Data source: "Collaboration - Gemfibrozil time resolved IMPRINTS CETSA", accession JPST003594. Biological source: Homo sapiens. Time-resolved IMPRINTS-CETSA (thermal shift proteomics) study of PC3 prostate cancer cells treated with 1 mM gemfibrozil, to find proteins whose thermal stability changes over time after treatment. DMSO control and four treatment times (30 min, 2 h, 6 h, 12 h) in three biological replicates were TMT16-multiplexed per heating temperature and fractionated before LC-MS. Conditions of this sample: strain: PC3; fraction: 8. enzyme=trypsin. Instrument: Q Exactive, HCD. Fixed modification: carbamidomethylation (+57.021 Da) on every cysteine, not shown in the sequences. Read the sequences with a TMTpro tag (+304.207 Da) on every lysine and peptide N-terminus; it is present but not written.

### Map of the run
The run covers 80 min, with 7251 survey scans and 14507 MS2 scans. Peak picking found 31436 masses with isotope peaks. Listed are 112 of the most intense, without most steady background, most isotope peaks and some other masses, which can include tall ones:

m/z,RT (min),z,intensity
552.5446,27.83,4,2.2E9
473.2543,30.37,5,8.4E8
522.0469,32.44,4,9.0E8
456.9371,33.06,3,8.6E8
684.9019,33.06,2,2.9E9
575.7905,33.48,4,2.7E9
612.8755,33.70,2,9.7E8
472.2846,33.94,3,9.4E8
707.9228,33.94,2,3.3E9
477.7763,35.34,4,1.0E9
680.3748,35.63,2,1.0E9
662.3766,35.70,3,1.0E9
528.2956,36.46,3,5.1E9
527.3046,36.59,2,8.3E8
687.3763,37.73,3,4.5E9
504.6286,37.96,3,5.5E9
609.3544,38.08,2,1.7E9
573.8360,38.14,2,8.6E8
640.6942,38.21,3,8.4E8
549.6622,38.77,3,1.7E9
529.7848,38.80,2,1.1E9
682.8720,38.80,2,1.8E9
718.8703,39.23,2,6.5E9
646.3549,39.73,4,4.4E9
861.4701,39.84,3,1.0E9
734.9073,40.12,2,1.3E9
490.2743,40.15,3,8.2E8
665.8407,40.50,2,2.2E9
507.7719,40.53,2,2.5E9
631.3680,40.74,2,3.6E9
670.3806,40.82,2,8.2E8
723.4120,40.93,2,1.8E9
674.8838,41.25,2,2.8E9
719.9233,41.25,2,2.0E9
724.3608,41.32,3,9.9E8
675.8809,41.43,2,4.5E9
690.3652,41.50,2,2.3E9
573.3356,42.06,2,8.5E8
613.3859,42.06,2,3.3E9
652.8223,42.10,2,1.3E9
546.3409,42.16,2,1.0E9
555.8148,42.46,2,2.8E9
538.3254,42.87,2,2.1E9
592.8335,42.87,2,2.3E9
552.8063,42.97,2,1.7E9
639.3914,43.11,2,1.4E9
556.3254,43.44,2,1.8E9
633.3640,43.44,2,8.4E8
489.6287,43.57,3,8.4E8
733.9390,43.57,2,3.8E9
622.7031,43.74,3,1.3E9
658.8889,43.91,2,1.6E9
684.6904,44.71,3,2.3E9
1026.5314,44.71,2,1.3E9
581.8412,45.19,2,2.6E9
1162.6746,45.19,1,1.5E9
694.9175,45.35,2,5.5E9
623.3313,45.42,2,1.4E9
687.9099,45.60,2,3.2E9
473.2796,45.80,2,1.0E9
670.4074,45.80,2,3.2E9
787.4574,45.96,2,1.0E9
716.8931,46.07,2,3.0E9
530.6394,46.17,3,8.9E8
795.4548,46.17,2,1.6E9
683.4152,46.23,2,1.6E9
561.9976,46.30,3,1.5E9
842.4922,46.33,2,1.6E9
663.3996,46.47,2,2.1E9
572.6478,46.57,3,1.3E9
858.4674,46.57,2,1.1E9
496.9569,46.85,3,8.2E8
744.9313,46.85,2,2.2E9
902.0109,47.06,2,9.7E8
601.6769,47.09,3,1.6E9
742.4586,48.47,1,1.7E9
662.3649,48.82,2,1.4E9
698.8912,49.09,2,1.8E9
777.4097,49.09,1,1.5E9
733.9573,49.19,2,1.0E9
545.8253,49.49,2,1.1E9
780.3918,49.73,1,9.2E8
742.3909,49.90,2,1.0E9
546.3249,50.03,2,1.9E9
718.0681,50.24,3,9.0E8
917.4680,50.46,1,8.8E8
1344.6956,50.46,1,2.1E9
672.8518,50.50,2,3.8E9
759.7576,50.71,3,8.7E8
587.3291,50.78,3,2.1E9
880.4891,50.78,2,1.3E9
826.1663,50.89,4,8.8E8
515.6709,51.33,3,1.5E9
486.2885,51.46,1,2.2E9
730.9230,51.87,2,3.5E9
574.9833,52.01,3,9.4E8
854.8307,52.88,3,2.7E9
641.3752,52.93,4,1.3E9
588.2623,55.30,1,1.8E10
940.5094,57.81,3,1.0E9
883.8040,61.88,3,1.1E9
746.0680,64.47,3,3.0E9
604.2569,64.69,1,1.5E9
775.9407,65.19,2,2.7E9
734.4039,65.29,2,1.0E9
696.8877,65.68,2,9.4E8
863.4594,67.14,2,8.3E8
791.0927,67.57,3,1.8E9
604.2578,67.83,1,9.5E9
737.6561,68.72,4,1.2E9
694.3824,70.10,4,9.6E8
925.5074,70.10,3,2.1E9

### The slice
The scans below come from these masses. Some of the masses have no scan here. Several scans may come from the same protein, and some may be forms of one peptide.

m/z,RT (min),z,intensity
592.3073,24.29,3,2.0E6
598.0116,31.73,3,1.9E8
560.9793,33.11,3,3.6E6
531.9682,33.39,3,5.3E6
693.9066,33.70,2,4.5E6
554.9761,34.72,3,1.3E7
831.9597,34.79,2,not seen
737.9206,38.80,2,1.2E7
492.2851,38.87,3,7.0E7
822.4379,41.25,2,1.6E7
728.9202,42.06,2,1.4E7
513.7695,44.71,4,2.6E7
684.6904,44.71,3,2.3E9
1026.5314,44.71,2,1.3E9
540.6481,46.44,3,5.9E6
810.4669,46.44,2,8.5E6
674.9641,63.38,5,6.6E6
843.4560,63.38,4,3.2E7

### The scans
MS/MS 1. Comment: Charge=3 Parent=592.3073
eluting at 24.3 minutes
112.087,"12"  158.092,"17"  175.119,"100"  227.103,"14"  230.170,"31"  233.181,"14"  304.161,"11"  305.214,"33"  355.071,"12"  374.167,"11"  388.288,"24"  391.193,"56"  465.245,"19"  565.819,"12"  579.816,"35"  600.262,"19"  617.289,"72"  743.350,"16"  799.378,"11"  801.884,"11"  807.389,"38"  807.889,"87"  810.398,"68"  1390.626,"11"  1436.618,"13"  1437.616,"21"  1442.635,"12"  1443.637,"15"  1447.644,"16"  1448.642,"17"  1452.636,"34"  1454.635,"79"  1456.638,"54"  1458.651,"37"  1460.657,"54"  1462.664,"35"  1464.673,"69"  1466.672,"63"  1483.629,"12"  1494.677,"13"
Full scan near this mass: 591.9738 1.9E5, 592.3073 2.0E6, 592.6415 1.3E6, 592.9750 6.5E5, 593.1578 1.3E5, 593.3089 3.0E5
Fragment matches: 175.119 [y1 +R], 304.161 [y2 +E], 391.193 [y3 +S], 617.289 [y5 +PE], 465.245 [b1 +C], 579.816 [b4^2 +CTK], 158.092 [y1-NH3], 374.167 [y3-NH3], 600.262 [y5-NH3], 112.087 [imm. R-NH3], 305.214 [cleaved tag]
Peptide matches: {"CCTKPESER": "almost certain"}

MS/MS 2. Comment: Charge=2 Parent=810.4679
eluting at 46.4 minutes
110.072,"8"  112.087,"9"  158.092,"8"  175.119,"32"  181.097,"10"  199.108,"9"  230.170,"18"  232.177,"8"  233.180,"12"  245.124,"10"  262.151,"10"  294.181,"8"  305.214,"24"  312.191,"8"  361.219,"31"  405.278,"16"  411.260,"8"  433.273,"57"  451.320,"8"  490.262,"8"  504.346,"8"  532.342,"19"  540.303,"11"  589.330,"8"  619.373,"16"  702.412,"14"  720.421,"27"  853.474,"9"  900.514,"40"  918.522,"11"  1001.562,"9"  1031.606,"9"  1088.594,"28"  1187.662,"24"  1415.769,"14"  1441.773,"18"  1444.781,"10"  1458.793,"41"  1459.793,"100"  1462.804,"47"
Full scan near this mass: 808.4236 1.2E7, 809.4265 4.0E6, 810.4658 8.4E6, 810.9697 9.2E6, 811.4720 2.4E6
Fragment matches: 175.119 [y1 +R], 262.151 [y2 +S], 361.219 [y3 +V], 490.262 [y4 +E], 589.330 [y5 +V], 702.412 [y6 +L], 900.514 [y8 +PT], 1001.562 [y9 +T], 1088.594 [y10 +S], 1187.662 [y11 +V], 433.273 [b1 +Q], 532.342 [b2 +V], 619.373 [b3 +S], 720.421 [b4 +T], 918.522 [b6 +PT], 1031.606 [b7 +L], 158.092 [y1-NH3], 245.124 [y2-NH3], 405.278 [a1], 504.346 [a2], 181.097 [int(TP-H2O)], 199.108 [int(TP)], 294.181 [int(PTL-H2O)], 312.191 [int(PTL)], 411.260 [int(PTLV)], 540.303 [int(PTLVE)], 112.087 [imm. R-NH3], 305.214 [cleaved tag]
Peptide matches: {"QVSTPTLVEVSR": "almost certain"}

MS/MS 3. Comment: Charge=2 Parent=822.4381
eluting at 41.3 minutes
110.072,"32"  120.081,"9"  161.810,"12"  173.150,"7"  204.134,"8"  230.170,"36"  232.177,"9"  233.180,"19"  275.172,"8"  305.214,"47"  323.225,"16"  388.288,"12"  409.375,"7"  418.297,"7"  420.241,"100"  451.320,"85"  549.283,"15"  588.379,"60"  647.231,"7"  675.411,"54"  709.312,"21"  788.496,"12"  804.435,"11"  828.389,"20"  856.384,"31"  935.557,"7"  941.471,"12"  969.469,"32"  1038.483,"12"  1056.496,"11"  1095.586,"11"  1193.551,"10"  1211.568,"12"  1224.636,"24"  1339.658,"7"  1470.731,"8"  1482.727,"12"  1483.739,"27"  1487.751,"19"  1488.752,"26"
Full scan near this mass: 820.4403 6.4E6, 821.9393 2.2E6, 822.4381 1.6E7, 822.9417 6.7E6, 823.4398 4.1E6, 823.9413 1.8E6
Fragment matches: 451.320 [y1 +K], 588.379 [y2 +H], 675.411 [y3 +S], 788.496 [y4 +L], 935.557 [y5 +F], 1095.586 [y6 +C], 1224.636 [y7 +E], 420.241 [b1 +N[+0.9840]], 549.283 [b2 +E], 709.312 [b3 +C], 856.384 [b4 +F], 969.469 [b5 +L], 1056.496 [b6 +S], 1193.551 [b7 +H], 1038.483 [b6-H2O], 828.389 [a4], 941.471 [a5], 110.072 [imm. H], 120.081 [imm. F], 305.214 [cleaved tag]
Peptide matches: {"N[+0.9840]ECFLSHK": "almost certain"}

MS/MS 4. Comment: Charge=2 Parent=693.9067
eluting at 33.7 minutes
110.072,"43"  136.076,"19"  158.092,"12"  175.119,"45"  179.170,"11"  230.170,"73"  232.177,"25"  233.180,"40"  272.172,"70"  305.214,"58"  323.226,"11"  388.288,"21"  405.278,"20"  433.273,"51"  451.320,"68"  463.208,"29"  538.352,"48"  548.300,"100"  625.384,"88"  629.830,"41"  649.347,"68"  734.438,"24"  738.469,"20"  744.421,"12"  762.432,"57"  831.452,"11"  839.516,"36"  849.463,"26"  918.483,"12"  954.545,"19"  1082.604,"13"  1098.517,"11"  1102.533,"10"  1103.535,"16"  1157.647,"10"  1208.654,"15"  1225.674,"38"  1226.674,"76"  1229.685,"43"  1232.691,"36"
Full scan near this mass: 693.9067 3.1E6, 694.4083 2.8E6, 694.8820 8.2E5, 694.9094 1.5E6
Fragment matches: 451.320 [y1 +K], 538.352 [y2 +S], 625.384 [y3 +S], 738.469 [y4 +I], 839.516 [y5 +T], 954.545 [y6 +D], 433.273 [b1 +Q], 548.300 [b2 +D], 649.347 [b3 +T], 762.432 [b4 +I], 849.463 [b5 +S], 744.421 [b4-H2O], 831.452 [b5-H2O], 918.483 [b6-H2O], 405.278 [a1], 734.438 [a4], 305.214 [cleaved tag]
Peptide matches: {"QDTISSK": "almost certain"}

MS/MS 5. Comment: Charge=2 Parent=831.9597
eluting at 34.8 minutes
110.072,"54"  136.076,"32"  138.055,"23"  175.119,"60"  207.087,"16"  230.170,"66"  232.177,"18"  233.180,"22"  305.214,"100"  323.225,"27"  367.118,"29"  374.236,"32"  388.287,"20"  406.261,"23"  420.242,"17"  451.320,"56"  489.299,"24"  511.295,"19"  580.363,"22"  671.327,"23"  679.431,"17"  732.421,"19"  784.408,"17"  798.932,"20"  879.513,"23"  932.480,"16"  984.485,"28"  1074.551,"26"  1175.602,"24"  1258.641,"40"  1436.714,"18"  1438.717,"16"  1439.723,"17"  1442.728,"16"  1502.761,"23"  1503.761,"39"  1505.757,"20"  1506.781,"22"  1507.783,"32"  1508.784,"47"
Fragment matches: 451.320 [y1 +K], 580.363 [y2 +E], 679.431 [y3 +V], 879.513 [y5 +AE], 374.236 [b1 +S[-18.0106]], 511.295 [b2 +H], 671.327 [b3 +C], 784.408 [b4 +I], 984.485 [b6 +AE], 110.072 [imm. H], 305.214 [cleaved tag]
Peptide matches: {"S[-18.0106]HCIAEVEK": "highly likely"}

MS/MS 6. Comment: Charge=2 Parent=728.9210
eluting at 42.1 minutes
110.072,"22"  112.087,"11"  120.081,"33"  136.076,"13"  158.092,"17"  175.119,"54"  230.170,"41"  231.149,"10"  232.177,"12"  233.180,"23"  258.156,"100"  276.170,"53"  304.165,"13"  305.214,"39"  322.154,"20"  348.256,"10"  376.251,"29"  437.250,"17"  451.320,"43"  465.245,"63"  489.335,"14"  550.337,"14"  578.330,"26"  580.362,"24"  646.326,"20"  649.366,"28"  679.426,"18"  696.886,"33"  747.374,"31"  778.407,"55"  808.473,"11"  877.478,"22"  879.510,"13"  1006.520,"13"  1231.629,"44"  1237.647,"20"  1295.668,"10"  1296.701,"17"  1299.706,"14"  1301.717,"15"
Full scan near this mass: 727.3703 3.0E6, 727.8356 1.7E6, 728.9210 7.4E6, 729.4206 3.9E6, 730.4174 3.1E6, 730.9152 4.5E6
Against scan 5, this peptide measures about 206.08 Da lighter. The peaks in common include that scan's y1, y2, y3 and y5. Moved by the same mass: that scan's b3 to 465.245 (b1 here), b4 to 578.330 (b2 here), b6 to 778.407 (b4 here).
Fragment matches: 451.320 [y1 +K], 580.362 [y2 +E], 679.426 [y3 +V], 808.473 [y4 +E], 879.510 [y5 +A], 465.245 [b1 +C], 578.330 [b2 +I], 649.366 [b3 +A], 778.407 [b4 +E], 877.478 [b5 +V], 1006.520 [b6 +E], 437.250 [a1], 550.337 [a2], 305.214 [cleaved tag]
Peptide matches: {"CIAEVEK": "almost certain"}

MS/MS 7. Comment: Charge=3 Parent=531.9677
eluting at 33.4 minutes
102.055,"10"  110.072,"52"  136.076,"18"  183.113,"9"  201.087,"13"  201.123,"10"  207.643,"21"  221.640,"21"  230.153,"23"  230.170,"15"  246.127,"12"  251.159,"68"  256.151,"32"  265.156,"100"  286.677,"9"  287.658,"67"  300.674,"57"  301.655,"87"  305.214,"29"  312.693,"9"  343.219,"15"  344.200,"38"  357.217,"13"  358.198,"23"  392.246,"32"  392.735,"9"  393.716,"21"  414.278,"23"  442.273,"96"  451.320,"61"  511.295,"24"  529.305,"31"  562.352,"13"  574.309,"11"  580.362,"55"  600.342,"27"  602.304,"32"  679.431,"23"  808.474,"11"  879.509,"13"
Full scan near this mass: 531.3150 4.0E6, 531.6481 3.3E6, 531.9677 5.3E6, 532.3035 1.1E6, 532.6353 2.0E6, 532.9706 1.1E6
Compared with scan 6, this peptide measures about 137.05 Da heavier. Recurring here: that scan's y1, y2, y3, y4 and y5. Moved by the same mass: scan 6's b1 to 602.304 (b2 here).
Fragment matches: 451.320 [y1 +K], 580.362 [y2 +E], 679.431 [y3 +V], 808.474 [y4 +E], 879.509 [y5 +A], 442.273 [b1 +H], 221.640 [b1^2], 602.304 [b2 +C], 301.655 [b2^2], 358.198 [b3^2 +I], 393.716 [b4^2 +A], 562.352 [y2-H2O], 414.278 [a1], 574.309 [a2], 201.087 [int(AE)], 102.055 [imm. E], 110.072 [imm. H], 305.214 [cleaved tag]
Peptide matches: {"HCIAEVEK": "almost certain"}

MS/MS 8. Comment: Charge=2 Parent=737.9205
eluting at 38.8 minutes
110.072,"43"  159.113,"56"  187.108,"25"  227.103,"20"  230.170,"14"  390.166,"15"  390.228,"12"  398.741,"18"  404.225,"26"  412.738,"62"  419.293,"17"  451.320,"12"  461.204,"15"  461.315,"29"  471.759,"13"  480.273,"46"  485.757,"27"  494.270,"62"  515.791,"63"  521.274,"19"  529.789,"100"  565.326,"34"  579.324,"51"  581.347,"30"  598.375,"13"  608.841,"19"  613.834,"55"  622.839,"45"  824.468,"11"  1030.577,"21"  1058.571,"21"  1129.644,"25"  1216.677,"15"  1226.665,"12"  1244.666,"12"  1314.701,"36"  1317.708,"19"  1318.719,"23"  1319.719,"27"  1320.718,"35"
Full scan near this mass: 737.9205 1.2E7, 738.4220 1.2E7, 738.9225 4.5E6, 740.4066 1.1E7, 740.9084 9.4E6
Fragment matches: 461.315 [b1 +R], 598.375 [b2 +H], 824.468 [b4 +PE], 494.270 [b5^2 +Y], 1058.571 [b6 +A], 529.789 [b6^2], 579.324 [b7^2 +V], 1244.666 [b8 +S], 622.839 [b8^2], 581.347 [b2-NH3], 485.757 [b5-NH3^2], 521.274 [b6-NH3^2], 1226.665 [b8-H2O], 613.834 [b8-H2O^2], 1030.577 [a6], 1216.677 [a8], 159.113 [int(VS-CO)], 187.108 [int(VS)], 227.103 [int(PE)], 390.166 [int(PEY)], 461.204 [int(PEYA)], 110.072 [imm. H]
Peptide matches: {"RHPEYAVSVL": "almost certain"}

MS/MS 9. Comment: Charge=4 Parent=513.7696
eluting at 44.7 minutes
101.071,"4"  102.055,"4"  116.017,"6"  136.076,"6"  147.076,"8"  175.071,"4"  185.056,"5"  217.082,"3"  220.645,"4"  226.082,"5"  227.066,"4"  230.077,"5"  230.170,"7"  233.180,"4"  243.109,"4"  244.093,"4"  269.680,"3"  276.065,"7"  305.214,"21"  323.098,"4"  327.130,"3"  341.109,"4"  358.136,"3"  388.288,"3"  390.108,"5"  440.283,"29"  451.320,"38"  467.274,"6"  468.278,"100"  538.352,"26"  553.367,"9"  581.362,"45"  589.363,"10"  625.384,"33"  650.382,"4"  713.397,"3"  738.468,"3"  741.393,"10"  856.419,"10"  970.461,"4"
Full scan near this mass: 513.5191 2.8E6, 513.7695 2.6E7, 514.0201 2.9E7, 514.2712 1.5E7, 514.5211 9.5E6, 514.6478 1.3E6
Compared with scan 4, this peptide measures about 665.25 Da heavier. The peaks in common include that scan's y1, y2, y3 and y4.
Fragment matches: 451.320 [y1 +K], 538.352 [y2 +S], 269.680 [y2^2], 625.384 [y3 +S], 738.468 [y4 +I], 468.278 [b1 +Y], 581.362 [b2 +I], 741.393 [b3 +C], 856.419 [b4 +D], 970.461 [b5 +N], 440.283 [a1], 553.367 [a2], 713.397 [a3], 147.076 [int(SS-CO)], 175.071 [int(SS)], 217.082 [int(DT)], 230.077 [int(DN)], 243.109 [int(NQ)], 244.093 [int(QD)], 276.065 [int(CD)], 358.136 [int(DNQ)], 390.108 [int(CDN)], 101.071 [imm. Q], 136.076 [imm. Y], 305.214 [cleaved tag]
Peptide matches: {"YICDNQDTISSK": "almost certain"}

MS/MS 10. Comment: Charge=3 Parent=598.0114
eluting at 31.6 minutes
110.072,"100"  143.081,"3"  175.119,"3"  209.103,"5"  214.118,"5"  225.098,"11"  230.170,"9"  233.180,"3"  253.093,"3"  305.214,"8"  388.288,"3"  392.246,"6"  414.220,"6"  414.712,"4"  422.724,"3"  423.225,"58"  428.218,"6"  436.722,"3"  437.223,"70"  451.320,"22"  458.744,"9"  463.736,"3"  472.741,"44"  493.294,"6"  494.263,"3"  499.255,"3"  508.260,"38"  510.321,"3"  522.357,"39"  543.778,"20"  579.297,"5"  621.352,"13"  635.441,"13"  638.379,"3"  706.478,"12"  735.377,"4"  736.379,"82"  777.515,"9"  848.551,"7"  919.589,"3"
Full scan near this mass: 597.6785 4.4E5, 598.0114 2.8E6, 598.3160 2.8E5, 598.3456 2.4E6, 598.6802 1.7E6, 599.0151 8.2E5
Fragment matches: -
Peptide matches: unassigned

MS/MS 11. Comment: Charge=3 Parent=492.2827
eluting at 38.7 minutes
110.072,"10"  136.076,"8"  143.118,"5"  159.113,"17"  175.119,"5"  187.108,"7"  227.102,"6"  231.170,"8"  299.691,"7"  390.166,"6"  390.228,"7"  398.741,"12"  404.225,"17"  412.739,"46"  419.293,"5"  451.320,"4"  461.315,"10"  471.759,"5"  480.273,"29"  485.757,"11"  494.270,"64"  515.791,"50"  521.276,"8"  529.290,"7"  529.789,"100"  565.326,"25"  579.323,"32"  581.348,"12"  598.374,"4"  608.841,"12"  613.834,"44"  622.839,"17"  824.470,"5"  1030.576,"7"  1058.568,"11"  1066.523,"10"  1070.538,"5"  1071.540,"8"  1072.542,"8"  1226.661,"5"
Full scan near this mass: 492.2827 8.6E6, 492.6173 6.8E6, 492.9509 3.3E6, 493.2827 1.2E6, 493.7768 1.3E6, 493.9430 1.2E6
Same neutral mass as scan 8, in a different charge state and at about the same time. Shared peaks include that scan's b1, b2, b4, b5^2, b6, b6^2, b7^2 and b8^2.
Fragment matches: 231.170 [y2 +VL], 461.315 [b1 +R], 598.374 [b2 +H], 299.691 [b2^2], 824.470 [b4 +PE], 412.739 [b4^2], 494.270 [b5^2 +Y], 1058.568 [b6 +A], 529.789 [b6^2], 579.323 [b7^2 +V], 622.839 [b8^2 +S], 581.348 [b2-NH3], 404.225 [b4-NH3^2], 485.757 [b5-NH3^2], 521.276 [b6-NH3^2], 1226.661 [b8-H2O], 613.834 [b8-H2O^2], 1030.576 [a6], 159.113 [int(VS-CO)], 187.108 [int(VS)], 227.102 [int(PE)], 390.166 [int(PEY)], 110.072 [imm. H], 136.076 [imm. Y]
Peptide matches: {"RHPEYAVSVL": "almost certain"}

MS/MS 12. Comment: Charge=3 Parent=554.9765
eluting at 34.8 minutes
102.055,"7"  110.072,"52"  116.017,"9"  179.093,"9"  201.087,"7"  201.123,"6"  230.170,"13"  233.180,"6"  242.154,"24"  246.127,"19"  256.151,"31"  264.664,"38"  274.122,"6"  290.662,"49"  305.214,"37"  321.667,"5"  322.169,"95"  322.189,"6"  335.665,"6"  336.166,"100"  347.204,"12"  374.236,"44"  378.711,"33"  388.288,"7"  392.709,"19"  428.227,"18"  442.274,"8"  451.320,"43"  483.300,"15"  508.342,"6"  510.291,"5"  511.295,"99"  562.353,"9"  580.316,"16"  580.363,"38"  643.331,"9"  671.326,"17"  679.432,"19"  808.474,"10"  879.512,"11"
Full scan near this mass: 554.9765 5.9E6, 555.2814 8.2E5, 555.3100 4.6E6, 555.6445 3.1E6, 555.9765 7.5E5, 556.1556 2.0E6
Same neutral mass as scan 5, in a different charge state and at about the same time. The peaks in common include scan 5's b1, b2, b3, y1, y2, y3 and y5.
Fragment matches: 451.320 [y1 +K], 580.363 [y2 +E], 679.432 [y3 +V], 808.474 [y4 +E], 879.512 [y5 +A], 374.236 [b1 +S[-18.0106]], 511.295 [b2 +H], 256.151 [b2^2], 671.326 [b3 +C], 336.166 [b3^2], 392.709 [b4^2 +I], 428.227 [b5^2 +A], 562.353 [y2-H2O], 483.300 [a2], 643.331 [a3], 201.087 [int(AE)], 246.127 [int(CI-CO)], 274.122 [int(CI)], 102.055 [imm. E], 110.072 [imm. H], 305.214 [cleaved tag]
Peptide matches: {"S[-18.0106]HCIAEVEK": "highly likely"}

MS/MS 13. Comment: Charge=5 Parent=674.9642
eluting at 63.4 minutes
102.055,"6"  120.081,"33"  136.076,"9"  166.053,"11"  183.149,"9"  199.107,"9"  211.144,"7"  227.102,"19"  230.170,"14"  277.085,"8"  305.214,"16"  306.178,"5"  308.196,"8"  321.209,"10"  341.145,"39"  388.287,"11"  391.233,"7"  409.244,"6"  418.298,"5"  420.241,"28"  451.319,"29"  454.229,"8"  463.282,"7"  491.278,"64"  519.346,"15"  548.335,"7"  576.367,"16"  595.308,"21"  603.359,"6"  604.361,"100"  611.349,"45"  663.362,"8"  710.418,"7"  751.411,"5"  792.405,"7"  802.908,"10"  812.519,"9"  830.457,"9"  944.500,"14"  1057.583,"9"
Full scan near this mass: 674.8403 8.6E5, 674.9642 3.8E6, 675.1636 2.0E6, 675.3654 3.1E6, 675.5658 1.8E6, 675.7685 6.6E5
Fragment matches: 451.319 [y1 +K], 611.349 [y2 +C], 306.178 [y2^2], 710.418 [y3 +V], 751.411 [y7^2], 420.241 [b1 +D], 491.278 [b2 +A], 604.361 [b3 +I], 830.457 [b5 +PE], 944.500 [b6 +N], 1057.583 [b7 +L], 463.282 [a2], 576.367 [a3], 183.149 [int(IP-CO)], 199.107 [int(PE-CO)], 211.144 [int(IP)], 227.102 [int(PE)], 308.196 [int(LPP)], 341.145 [int(PEN)], 409.244 [int(PPLT)], 454.229 [int(IPEN)], 548.335 [int(DK)], 595.308 [int(PPLTAD)], 663.362 [int(DKD)], 792.405 [int(EDKD)], 102.055 [imm. E], 120.081 [imm. F], 305.214 [cleaved tag]
Peptide matches: {"DAIPENLPPLTADFAEDKDVCK": "highly likely"}

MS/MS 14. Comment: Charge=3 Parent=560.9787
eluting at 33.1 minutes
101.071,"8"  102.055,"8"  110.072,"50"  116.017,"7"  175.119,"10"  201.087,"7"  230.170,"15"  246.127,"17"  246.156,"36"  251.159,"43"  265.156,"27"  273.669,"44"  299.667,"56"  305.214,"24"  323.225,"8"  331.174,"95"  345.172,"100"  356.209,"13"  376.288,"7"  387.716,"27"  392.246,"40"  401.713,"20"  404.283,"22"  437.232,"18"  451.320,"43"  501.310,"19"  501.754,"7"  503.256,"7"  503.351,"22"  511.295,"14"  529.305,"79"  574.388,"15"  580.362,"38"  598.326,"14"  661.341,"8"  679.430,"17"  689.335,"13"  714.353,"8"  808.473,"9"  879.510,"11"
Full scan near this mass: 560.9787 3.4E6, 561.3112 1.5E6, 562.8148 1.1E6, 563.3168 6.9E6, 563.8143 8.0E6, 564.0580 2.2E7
Compared with scan 12, the neutral mass is about 18.01 Da heavier. The peaks in common include scan 12's y1, y2, y3, y4 and y5. Moved by the same mass, divided by the ion's charge: scan 12's b1 to 392.246, b2 to 529.305, b2^2 to 265.156, b3 to 689.335, b3^2 to 345.172.
Fragment matches: 451.320 [y1 +K], 580.362 [y2 +E], 679.430 [y3 +V], 808.473 [y4 +E], 879.510 [y5 +A], 392.246 [b1 +S], 529.305 [b2 +H], 265.156 [b2^2], 689.335 [b3 +C], 345.172 [b3^2], 401.713 [b4^2 +I], 437.232 [b5^2 +A], 501.754 [b6^2 +E], 511.295 [b2-H2O], 501.310 [a2], 661.341 [a3], 201.087 [int(AE)], 102.055 [imm. E], 110.072 [imm. H], 305.214 [cleaved tag]
Peptide matches: {"SHCIAEVEK": "almost certain"}

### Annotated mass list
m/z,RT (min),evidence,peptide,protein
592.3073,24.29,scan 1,CCTKPESER,"ALB of Bos taurus, a contaminant"
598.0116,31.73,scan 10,unlabelled,-
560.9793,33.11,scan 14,SHCIAEVEK,"ALB of Bos taurus, a contaminant"
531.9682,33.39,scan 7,HCIAEVEK,"ALB of Bos taurus, a contaminant"
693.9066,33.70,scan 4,QDTISSK,"ALB of Bos taurus, a contaminant"
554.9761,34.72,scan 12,S[-18.0106]HCIAEVEK,"ALB of Bos taurus, a contaminant"
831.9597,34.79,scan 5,S[-18.0106]HCIAEVEK,"ALB of Bos taurus, a contaminant"
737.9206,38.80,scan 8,RHPEYAVSVL,"ALB of Bos taurus, a contaminant"
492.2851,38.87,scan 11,RHPEYAVSVL,"ALB of Bos taurus, a contaminant"
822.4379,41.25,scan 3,N[+0.9840]ECFLSHK,"ALB of Bos taurus, a contaminant"
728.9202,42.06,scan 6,CIAEVEK,"ALB of Bos taurus, a contaminant"
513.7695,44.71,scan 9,YICDNQDTISSK,"ALB of Bos taurus, a contaminant"
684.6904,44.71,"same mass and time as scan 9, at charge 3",YICDNQDTISSK,"ALB of Bos taurus, a contaminant"
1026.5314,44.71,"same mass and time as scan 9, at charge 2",YICDNQDTISSK,"ALB of Bos taurus, a contaminant"
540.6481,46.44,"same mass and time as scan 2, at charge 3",QVSTPTLVEVSR,"ALB of Bos taurus, a contaminant"
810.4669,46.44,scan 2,QVSTPTLVEVSR,"ALB of Bos taurus, a contaminant"
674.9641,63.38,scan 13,DAIPENLPPLTADFAEDKDVCK,"ALB of Bos taurus, a contaminant"
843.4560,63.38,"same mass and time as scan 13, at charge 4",DAIPENLPPLTADFAEDKDVCK,"ALB of Bos taurus, a contaminant"

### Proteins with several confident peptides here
- Scans 1, 2, 3, 4, 5, 6, 7, 8, 9, 11, 12, 13 and 14: 10 peptides of Albumin (ALB, P02769, Bos taurus), a common contaminant. These scans cover residues 123-130, 286-297, 310-340, 360-369, 440-451 and 460-468 of its 607 residues.